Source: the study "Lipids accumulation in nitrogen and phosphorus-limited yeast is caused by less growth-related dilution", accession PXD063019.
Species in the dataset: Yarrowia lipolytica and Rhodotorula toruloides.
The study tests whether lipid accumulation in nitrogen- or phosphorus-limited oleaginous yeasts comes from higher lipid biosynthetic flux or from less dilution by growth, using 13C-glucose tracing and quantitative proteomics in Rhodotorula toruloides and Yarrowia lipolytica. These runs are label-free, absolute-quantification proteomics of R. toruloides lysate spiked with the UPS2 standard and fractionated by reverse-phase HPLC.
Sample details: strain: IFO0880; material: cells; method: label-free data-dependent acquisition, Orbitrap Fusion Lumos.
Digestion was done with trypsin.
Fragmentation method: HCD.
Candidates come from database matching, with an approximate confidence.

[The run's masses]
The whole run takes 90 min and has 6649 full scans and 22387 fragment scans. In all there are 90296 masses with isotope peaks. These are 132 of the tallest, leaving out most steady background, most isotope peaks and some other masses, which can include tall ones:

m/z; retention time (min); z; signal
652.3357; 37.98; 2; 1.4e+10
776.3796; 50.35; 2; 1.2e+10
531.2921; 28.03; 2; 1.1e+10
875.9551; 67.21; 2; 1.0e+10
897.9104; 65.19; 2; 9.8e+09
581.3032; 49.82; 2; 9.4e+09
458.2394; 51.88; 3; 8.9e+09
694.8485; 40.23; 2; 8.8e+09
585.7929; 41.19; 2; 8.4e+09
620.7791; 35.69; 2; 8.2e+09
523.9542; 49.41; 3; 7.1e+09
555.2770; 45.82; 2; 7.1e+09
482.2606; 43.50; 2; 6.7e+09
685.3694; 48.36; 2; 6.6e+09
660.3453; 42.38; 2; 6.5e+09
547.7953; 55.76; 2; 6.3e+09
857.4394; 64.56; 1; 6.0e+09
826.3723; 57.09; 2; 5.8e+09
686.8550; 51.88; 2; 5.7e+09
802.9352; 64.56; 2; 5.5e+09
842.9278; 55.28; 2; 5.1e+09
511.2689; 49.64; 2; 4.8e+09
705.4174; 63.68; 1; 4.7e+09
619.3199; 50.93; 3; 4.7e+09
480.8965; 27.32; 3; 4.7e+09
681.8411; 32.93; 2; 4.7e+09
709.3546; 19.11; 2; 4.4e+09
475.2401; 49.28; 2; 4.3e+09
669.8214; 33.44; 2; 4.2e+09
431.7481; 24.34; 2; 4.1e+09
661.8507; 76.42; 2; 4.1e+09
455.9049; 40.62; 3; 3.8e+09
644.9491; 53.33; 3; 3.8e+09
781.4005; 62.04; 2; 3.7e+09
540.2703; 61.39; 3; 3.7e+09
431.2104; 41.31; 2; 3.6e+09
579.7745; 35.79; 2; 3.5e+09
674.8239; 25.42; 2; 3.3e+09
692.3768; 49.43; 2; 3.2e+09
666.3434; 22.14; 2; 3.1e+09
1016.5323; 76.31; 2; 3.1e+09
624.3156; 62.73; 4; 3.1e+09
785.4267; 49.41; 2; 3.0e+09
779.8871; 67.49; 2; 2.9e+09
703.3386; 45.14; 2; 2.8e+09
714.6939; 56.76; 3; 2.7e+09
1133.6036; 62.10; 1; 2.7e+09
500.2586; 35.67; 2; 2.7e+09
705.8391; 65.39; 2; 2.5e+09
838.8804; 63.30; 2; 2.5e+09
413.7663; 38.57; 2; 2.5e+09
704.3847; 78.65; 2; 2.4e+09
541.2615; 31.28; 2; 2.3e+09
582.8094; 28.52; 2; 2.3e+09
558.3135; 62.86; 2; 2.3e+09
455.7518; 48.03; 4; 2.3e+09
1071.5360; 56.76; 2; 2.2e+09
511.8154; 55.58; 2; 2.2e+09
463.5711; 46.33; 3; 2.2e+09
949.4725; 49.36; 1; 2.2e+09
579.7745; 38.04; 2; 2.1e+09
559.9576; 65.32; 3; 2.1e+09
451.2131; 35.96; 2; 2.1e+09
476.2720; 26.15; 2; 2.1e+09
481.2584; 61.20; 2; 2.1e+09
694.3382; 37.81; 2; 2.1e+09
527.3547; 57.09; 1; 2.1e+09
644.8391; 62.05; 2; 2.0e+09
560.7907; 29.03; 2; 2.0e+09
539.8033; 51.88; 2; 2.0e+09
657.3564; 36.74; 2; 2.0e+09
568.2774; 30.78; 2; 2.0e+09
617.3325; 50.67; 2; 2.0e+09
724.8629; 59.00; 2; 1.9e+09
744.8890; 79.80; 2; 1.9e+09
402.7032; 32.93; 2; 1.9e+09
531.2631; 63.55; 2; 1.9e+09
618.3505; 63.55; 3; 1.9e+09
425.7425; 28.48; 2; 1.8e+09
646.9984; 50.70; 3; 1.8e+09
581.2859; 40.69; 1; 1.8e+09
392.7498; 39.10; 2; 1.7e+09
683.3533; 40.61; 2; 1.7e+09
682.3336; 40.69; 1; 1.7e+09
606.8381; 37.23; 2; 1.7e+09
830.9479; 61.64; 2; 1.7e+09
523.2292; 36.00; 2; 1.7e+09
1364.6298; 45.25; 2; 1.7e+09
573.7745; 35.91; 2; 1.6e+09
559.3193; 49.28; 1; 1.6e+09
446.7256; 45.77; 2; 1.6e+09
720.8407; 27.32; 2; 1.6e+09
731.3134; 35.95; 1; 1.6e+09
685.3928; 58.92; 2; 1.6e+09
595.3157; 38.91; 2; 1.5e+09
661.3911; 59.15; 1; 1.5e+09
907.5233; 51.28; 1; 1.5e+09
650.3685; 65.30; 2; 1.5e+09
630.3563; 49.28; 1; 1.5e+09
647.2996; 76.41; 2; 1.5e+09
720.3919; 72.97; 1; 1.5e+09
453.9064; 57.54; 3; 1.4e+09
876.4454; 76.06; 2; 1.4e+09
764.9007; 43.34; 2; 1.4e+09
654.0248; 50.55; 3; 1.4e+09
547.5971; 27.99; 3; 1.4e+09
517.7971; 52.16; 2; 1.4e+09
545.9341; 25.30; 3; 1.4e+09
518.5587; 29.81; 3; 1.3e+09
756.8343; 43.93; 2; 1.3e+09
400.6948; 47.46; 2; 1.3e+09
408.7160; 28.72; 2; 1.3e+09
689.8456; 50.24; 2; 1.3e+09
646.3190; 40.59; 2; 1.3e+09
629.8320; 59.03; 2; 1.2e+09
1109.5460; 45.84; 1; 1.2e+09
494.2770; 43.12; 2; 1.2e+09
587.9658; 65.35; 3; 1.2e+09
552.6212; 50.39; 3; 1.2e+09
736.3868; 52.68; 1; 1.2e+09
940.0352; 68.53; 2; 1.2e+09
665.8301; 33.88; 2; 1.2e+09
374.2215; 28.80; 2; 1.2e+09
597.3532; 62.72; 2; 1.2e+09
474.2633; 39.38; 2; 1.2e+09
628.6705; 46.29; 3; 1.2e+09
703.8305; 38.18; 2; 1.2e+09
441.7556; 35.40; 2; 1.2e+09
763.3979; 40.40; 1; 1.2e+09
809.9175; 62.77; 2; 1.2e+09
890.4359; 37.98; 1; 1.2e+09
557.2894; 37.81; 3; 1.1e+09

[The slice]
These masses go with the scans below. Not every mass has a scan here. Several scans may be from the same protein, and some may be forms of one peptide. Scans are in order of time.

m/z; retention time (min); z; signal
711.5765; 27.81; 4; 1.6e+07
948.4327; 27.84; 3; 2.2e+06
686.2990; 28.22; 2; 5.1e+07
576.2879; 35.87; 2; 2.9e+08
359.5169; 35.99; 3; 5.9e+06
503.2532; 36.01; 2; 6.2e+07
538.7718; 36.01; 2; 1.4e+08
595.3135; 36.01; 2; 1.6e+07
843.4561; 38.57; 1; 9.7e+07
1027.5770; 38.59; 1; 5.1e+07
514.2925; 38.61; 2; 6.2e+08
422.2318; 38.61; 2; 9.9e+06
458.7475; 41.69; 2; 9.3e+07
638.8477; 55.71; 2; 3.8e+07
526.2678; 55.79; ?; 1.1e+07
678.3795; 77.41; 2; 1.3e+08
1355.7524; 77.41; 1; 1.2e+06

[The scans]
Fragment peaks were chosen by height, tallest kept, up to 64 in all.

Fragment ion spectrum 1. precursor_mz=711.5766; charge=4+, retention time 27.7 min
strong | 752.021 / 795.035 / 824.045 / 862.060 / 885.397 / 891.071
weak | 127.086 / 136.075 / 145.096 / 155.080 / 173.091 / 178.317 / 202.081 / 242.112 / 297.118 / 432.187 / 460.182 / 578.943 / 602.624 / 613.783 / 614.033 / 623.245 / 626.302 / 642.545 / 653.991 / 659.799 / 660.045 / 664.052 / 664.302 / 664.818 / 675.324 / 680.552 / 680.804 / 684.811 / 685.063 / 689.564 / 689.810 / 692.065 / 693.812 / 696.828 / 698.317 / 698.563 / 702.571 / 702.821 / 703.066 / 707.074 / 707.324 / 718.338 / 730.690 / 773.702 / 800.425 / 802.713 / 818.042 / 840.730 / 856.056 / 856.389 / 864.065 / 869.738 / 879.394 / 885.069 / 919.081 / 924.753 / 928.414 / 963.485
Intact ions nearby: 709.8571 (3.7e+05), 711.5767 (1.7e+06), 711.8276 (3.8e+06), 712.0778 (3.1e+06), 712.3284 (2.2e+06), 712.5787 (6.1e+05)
Peptide: ATSNSETEFAAGREPNEM[+15.9949]SRPTTSTR, very likely
Ion assignments: 145.096 [a2], 155.080 [b2-H2O], 173.091 [b2], 202.081 [SN internal], 242.112 [b3-H2O], 578.943 [y15(3+)], 602.624 [y16(3+)], 626.302 [y17(3+)], 675.324 [y18(3+)], 693.812 [y25(4+)], 696.828 [y12(2+)], 707.074 [parent-H2O(4+)], 707.324 [parent-NH3(4+)], 718.338 [y19(3+)], 752.021 [y20(3+)], 795.035 [y21(3+)], 824.045 [y22(3+)], 862.060 [y23(3+)], 891.071 [y24(3+)], 924.753 [y25(3+)]

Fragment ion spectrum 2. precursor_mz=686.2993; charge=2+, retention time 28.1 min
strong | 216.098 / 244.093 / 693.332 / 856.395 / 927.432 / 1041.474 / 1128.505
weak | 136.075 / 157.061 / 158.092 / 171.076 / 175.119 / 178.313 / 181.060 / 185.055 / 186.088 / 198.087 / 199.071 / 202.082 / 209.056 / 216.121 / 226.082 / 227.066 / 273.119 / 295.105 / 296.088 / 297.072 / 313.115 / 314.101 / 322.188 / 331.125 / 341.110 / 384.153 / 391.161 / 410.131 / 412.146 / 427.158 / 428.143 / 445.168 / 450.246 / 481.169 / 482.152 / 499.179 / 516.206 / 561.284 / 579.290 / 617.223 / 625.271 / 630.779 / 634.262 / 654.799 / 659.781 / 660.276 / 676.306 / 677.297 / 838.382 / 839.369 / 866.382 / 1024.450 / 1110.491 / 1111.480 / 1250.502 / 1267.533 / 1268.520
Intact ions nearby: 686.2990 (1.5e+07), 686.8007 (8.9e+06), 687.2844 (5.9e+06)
Peptide: NESNAYNEQFR, near certain
Ion assignments: 136.075 [imm Y], 158.092 [y1-NH3], 175.119 [y1], 186.088 [NA internal], 202.082 [SN internal], 216.098 [a2], 226.082 [b2-H2O], 227.066 [b2-NH3], 244.093 [b2], 273.119 [SNA internal], 313.115 [b3-H2O], 314.101 [b3-NH3], 322.188 [y2], 331.125 [b3], 427.158 [b4-H2O], 428.143 [b4-NH3], 445.168 [b4], 450.246 [y3], 499.179 [b5-NH3], 516.206 [b5], 561.284 [y4-H2O], 579.290 [y4], 676.306 [y5-NH3], 677.297 [parent-H2O(2+)], 693.332 [y5], 838.382 [y6-H2O], 839.369 [y6-NH3], 856.395 [y6], 927.432 [y7], 1024.450 [y8-NH3], 1041.474 [y8], 1110.491 [y9-H2O], 1111.480 [y9-NH3], 1128.505 [y9]

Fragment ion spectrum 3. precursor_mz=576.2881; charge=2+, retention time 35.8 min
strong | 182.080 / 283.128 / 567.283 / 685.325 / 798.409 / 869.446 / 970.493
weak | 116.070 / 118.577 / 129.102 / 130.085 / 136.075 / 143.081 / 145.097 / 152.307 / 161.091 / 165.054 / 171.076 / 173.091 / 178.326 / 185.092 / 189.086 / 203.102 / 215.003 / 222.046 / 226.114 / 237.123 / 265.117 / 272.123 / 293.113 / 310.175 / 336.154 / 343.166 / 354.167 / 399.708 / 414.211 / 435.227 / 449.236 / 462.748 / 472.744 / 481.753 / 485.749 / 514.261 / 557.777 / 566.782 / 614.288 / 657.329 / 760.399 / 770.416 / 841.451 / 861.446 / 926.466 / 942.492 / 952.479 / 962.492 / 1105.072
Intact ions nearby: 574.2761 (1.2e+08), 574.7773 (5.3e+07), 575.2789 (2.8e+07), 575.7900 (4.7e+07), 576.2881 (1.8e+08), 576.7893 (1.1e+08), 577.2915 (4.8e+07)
Peptide: RQEAEALATY, near certain
Ion assignments: 136.075 [imm Y], 145.097 [AT-CO internal], 173.091 [AT internal], 182.080 [y1], 265.117 [y2-H2O], 272.123 [AEA internal], 283.128 [y2], 336.154 [y3-H2O], 343.166 [b6(2+)], 354.167 [y3], 399.708 [b7(2+)], 414.211 [b3], 435.227 [b8(2+)], 449.236 [y4-H2O], 485.749 [b9(2+)], 567.283 [parent-H2O(2+)], 614.288 [b5], 657.329 [a6], 685.325 [b6], 770.416 [a7], 798.409 [b7], 841.451 [a8], 869.446 [b8], 942.492 [a9], 952.479 [b9-H2O], 970.493 [b9]

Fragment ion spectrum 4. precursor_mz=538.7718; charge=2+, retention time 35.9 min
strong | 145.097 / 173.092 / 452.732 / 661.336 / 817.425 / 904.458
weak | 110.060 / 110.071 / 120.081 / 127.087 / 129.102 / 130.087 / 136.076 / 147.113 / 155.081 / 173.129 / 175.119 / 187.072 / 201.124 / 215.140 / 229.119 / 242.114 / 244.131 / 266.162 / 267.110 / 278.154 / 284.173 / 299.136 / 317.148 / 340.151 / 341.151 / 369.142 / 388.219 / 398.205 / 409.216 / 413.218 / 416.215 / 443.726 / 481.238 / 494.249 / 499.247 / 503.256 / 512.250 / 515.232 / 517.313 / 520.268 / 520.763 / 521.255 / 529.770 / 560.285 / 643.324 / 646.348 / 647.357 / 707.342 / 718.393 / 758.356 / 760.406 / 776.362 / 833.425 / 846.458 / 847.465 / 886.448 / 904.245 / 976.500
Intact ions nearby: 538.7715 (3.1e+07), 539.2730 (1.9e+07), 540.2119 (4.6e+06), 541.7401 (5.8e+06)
Peptide: ATSGVTFEHK, near certain
Ion assignments: 110.071 [imm H], 120.081 [imm F], 129.102 [y1-H2O], 130.087 [y1-NH3], 145.097 [a2], 147.113 [y1], 155.081 [b2-H2O], 173.092 [b2], 173.129 [VT-CO internal], 201.124 [VT internal], 242.114 [b3-H2O], 244.131 [SGV internal], 266.162 [y2-H2O], 267.110 [EH internal], 284.173 [y2], 299.136 [b4-H2O], 317.148 [b4], 388.219 [a5], 398.205 [b5-H2O], 409.216 [y7(2+)], 413.218 [y3], 416.215 [b5], 443.726 [y8-H2O(2+)], 452.732 [y8(2+)], 494.249 [y9-H2O(2+)], 503.256 [y9(2+)], 529.770 [parent-H2O(2+)], 560.285 [y4], 643.324 [y5-H2O], 661.336 [y5], 760.406 [y6], 817.425 [y7], 886.448 [y8-H2O], 904.458 [y8]

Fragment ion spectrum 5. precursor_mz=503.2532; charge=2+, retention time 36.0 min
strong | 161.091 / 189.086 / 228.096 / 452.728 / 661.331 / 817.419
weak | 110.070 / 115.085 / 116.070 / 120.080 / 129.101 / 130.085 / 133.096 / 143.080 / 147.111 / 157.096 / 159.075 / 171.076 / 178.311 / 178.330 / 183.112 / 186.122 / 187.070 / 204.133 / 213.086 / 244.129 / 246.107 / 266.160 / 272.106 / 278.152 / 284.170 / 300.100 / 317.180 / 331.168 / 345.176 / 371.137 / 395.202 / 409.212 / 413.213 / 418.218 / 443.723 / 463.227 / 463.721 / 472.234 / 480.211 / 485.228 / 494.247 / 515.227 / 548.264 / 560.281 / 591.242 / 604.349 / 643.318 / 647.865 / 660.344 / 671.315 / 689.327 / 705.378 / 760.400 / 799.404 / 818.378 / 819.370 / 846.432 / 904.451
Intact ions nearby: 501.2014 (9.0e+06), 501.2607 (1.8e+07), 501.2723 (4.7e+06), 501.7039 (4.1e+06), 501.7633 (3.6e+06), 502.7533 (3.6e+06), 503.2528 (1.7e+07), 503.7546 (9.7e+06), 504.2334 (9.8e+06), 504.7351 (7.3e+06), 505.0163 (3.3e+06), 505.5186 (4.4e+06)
Against scan 4, the neutral mass is about 71.04 Da lighter. The two peak together, so the shorter may have broken off the longer in the ion source. The peaks in common include that scan's y3, y4, y5, y6, y7, y7(2+), y8 and y8(2+). Moved by the same mass: scan 4's b4 to 246.107 (b3 here), b5 to 345.176 (b4 here).
Peptide: TSGVTFEHK, near certain
Ion assignments: 110.070 [imm H], 120.080 [imm F], 129.101 [y1-H2O], 130.085 [y1-NH3], 147.111 [y1], 157.096 [GV internal], 161.091 [a2], 171.076 [b2-H2O], 189.086 [b2], 228.096 [b3-H2O], 244.129 [SGV internal], 246.107 [b3], 266.160 [y2-H2O], 284.170 [y2], 317.180 [a4], 331.168 [y5(2+)], 345.176 [b4], 395.202 [y3-H2O], 409.212 [y7(2+)], 413.213 [y3], 443.723 [y8-H2O(2+)], 452.728 [y8(2+)], 494.247 [parent-H2O(2+)], 515.227 [TFEH internal], 560.281 [y4], 643.318 [y5-H2O], 661.331 [y5], 760.400 [y6], 799.404 [y7-H2O], 817.419 [y7], 904.451 [y8]

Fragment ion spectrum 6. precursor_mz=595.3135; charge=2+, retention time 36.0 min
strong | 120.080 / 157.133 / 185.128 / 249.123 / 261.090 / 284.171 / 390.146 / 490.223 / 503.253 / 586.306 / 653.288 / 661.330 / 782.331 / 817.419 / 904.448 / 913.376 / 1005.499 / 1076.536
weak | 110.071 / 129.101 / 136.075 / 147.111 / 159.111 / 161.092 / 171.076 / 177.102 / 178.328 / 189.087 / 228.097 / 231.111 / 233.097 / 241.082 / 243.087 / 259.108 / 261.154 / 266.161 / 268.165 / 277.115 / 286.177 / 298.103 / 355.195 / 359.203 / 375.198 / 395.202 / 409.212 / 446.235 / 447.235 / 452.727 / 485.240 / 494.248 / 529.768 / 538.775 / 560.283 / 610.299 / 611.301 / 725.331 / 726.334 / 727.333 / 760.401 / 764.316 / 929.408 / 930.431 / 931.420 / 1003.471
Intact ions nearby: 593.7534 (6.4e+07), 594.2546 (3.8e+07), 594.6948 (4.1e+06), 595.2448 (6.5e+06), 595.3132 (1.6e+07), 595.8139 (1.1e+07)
Against scan 4, the neutral mass is about 113.08 Da heavier. The two peak together, so the shorter may have broken off the longer in the ion source. Recurring here: scan 4's y4, y5, y6, y7, y7(2+), y8, y8(2+) and y9(2+). Moved by the same mass: scan 4's b2 to 286.177 (b3 here).
Peptide: IATSGVTFEHK, near certain
Ion assignments: 110.071 [imm H], 120.080 [imm F], 129.101 [y1-H2O], 147.111 [y1], 157.133 [a2], 161.092 [TS-CO internal], 171.076 [TS-H2O internal], 185.128 [b2], 189.087 [TS internal], 231.111 [TF-H2O internal], 249.123 [TF internal], 259.108 [FE-H2O internal], 266.161 [y2-H2O], 268.165 [b3-H2O], 277.115 [FE internal], 284.171 [y2], 286.177 [b3], 355.195 [b4-H2O], 395.202 [y3-H2O], 409.212 [y7(2+)], 452.727 [y8(2+)], 494.248 [y9-H2O(2+)], 503.253 [y9(2+)], 529.768 [y10-H2O(2+)], 538.775 [y10(2+)], 560.283 [y4], 586.306 [parent-H2O(2+)], 661.330 [y5], 760.401 [y6], 817.419 [y7], 904.448 [y8], 1005.499 [y9], 1076.536 [y10]

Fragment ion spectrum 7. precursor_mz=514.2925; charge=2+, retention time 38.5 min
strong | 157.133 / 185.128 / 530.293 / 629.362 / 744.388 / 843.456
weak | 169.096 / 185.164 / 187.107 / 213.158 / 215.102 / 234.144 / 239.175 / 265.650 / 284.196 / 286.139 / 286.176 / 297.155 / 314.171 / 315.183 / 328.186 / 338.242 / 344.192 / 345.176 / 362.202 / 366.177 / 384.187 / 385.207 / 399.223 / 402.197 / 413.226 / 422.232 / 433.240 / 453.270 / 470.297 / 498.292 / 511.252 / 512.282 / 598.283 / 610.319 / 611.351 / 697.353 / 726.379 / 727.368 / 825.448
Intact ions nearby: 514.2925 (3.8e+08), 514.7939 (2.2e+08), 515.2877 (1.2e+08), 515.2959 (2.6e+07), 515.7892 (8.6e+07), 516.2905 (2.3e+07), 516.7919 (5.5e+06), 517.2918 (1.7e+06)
Peptide: ALVDVPAQSK, near certain
Ion assignments: 157.133 [a2], 169.096 [PA internal], 185.128 [b2], 185.164 [LV-CO internal], 187.107 [VD-CO internal], 213.158 [LV internal], 215.102 [VD internal], 234.144 [y2], 265.650 [y5(2+)], 284.196 [b3], 297.155 [PAQ internal], 314.171 [VDV internal], 315.183 [y6(2+)], 328.186 [LVD internal], 344.192 [y3-H2O], 345.176 [y3-NH3], 362.202 [y3], 384.187 [PAQS internal], 399.223 [b4], 413.226 [y8-H2O(2+)], 422.232 [y8(2+)], 433.240 [y4], 470.297 [a5], 498.292 [b5], 512.282 [y5-H2O], 530.293 [y5], 611.351 [y6-H2O], 629.362 [y6], 726.379 [y7-H2O], 727.368 [y7-NH3], 744.388 [y7], 825.448 [y8-H2O], 843.456 [y8]

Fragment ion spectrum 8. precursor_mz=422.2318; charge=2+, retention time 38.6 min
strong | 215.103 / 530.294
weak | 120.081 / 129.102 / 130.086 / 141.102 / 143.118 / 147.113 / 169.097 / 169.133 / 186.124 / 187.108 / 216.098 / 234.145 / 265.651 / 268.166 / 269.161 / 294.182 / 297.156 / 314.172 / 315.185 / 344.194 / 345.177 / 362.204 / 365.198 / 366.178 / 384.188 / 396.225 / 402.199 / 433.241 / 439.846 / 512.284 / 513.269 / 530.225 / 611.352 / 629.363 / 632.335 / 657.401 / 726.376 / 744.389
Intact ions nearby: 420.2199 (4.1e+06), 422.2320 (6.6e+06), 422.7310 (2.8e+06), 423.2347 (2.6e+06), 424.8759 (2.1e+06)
Relative to scan 7, the neutral mass is about 184.12 Da lighter. The two peak together, so the shorter may have broken off the longer in the ion source. Recurring here: scan 7's y2, y3, y4, y5, y5(2+), y6, y6(2+) and y7. Moved by the same mass: that scan's b4 to 215.103 (b2 here), b5 to 314.172 (b3 here).
Peptide: VDVPAQSK, near certain
Ion assignments: 129.102 [y1-H2O], 130.086 [y1-NH3], 141.102 [PA-CO internal], 147.113 [y1], 169.097 [PA internal], 187.108 [a2], 215.103 [b2], 216.098 [QS internal], 234.145 [y2], 265.651 [y5(2+)], 268.166 [VPA internal], 297.156 [PAQ internal], 314.172 [b3], 315.185 [y6(2+)], 344.194 [y3-H2O], 345.177 [y3-NH3], 362.204 [y3], 384.188 [PAQS internal], 396.225 [VPAQ internal], 433.241 [y4], 512.284 [y5-H2O], 513.269 [y5-NH3], 530.294 [y5], 611.352 [y6-H2O], 629.363 [y6], 726.376 [y7-H2O], 744.389 [y7]

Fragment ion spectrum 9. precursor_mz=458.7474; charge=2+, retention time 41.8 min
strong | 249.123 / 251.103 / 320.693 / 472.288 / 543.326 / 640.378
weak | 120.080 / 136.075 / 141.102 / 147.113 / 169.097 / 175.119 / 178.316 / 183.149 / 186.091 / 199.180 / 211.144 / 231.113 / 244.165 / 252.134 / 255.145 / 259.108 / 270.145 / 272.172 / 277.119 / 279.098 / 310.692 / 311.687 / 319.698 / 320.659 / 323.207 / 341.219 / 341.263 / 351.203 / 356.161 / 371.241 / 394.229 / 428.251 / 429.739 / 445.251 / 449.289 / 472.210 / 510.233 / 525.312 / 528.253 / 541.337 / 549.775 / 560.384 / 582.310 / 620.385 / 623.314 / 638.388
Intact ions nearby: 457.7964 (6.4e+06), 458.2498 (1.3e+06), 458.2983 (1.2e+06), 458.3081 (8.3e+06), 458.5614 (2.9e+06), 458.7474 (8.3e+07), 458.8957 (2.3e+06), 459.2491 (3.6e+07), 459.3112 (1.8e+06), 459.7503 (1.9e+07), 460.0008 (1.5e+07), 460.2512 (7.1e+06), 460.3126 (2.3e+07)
Peptide: EFPATVPR, near certain
Ion assignments: 120.080 [imm F], 141.102 [PA-CO internal], 169.097 [PA internal], 175.119 [y1], 249.123 [a2], 252.134 [PAT-H2O internal], 255.145 [y2-NH3], 259.108 [b2-H2O], 270.145 [PAT internal], 272.172 [y2], 277.119 [b2], 311.687 [y6-H2O(2+)], 320.693 [y6(2+)], 356.161 [b3-H2O], 371.241 [y3], 394.229 [y7(2+)], 472.288 [y4], 525.312 [y5-H2O], 543.326 [y5], 640.378 [y6]

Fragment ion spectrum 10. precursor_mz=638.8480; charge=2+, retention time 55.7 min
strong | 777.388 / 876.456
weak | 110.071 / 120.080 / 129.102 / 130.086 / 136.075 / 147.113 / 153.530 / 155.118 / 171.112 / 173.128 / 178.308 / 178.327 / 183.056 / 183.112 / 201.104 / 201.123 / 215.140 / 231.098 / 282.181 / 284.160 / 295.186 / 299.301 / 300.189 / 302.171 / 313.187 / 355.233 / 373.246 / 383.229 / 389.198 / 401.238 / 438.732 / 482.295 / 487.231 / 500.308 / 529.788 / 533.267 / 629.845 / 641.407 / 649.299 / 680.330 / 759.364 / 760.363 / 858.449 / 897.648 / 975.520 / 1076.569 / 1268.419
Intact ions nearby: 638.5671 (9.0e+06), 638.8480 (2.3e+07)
Peptide: SLTVVPFNQGSK, near certain
Ion assignments: 120.080 [imm F], 129.102 [y1-H2O], 130.086 [y1-NH3], 147.113 [y1], 173.128 [a2], 183.112 [b2-H2O], 201.123 [b2], 215.140 [LT internal], 282.181 [TVV-H2O internal], 284.160 [b3-H2O], 300.189 [TVV internal], 302.171 [b3], 373.246 [a4], 383.229 [b4-H2O], 389.198 [y7(2+)], 401.238 [b4], 438.732 [y8(2+)], 482.295 [b5-H2O], 487.231 [PFNQ internal], 500.308 [b5], 529.788 [y10-H2O(2+)], 533.267 [y5], 629.845 [parent-H2O(2+)], 680.330 [y6], 760.363 [y7-NH3], 777.388 [y7], 858.449 [y8-H2O], 876.456 [y8], 975.520 [y9], 1076.569 [y10]

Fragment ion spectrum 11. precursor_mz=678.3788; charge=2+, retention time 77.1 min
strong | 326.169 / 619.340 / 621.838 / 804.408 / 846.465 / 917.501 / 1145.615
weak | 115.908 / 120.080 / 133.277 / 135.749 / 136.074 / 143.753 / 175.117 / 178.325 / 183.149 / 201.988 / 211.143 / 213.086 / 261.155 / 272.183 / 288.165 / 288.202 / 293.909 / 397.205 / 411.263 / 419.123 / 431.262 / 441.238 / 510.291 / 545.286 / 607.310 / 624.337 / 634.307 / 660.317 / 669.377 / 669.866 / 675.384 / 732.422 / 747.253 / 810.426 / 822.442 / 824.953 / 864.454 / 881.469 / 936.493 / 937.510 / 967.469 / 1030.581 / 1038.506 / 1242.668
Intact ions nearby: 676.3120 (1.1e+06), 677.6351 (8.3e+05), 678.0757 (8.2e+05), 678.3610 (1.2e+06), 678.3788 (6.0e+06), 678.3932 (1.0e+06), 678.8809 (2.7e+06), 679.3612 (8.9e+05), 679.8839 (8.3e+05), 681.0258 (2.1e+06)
Peptide: LPDLANLTTEIR, near certain
Ion assignments: 175.117 [y1], 183.149 [a2], 211.143 [b2], 213.086 [PD internal], 288.202 [y2], 326.169 [b3], 397.205 [PDLA internal], 510.291 [b5], 607.310 [b6-NH3], 619.340 [y5], 621.838 [y11(2+)], 624.337 [b6], 669.377 [parent-H2O(2+)], 669.866 [parent-NH3(2+)], 732.422 [y6], 846.465 [y7], 917.501 [y8], 1030.581 [y9], 1145.615 [y10], 1242.668 [y11]

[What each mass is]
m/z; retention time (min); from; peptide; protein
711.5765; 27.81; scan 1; ATSNSETEFAAGREPNEM[+15.9949]SRPTTSTR; Fatty acid synthase subunit alpha (A0A0K3C4G6)
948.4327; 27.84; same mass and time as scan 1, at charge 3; ATSNSETEFAAGREPNEM[+15.9949]SRPTTSTR; Fatty acid synthase subunit alpha (A0A0K3C4G6)
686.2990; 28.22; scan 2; NESNAYNEQFR; Fatty acid synthase subunit alpha (A0A0K3C4G6)
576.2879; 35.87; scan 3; RQEAEALATY; Fatty acid synthase subunit alpha (A0A0K3C4G6)
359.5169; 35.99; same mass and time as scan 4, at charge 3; ATSGVTFEHK; Fatty acid synthase subunit alpha (A0A0K3C4G6)
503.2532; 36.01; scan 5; TSGVTFEHK; Fatty acid synthase subunit alpha (A0A0K3C4G6)
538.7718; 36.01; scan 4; ATSGVTFEHK; Fatty acid synthase subunit alpha (A0A0K3C4G6)
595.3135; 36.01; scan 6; IATSGVTFEHK; Fatty acid synthase subunit alpha (A0A0K3C4G6)
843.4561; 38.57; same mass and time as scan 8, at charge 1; VDVPAQSK; glutamate--tRNA ligase (A0A0K3CNL8)
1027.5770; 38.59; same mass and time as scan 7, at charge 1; ALVDVPAQSK; glutamate--tRNA ligase (A0A0K3CNL8)
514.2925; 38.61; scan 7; ALVDVPAQSK; glutamate--tRNA ligase (A0A0K3CNL8)
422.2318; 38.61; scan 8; VDVPAQSK; glutamate--tRNA ligase (A0A0K3CNL8)
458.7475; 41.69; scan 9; EFPATVPR; Fatty acid synthase subunit alpha (A0A0K3C4G6)
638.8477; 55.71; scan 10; SLTVVPFNQGSK; Fatty acid synthase subunit alpha (A0A0K3C4G6)
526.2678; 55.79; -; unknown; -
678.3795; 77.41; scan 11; LPDLANLTTEIR; Fatty acid synthase subunit alpha (A0A0K3C4G6)
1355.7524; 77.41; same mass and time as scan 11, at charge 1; LPDLANLTTEIR; Fatty acid synthase subunit alpha (A0A0K3C4G6)

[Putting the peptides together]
- Scans 1, 2, 3, 4, 5, 6, 9, 10 and 11: 9 peptides of Fatty acid synthase subunit alpha (FGENESH: predicted gene_1.360, A0A0K3C4G6). These scans cover residues 1721-1731, 1786-1797, 1986-1997, 2399-2424, 2550-2559, 2602-2612 and 2785-2792 of its 2928 residues.
- Scans 7 and 8: 2 peptides of glutamate--tRNA ligase (FGENESH: predicted gene_13.274, A0A0K3CNL8). These scans cover residues 173-182 of its 835 residues.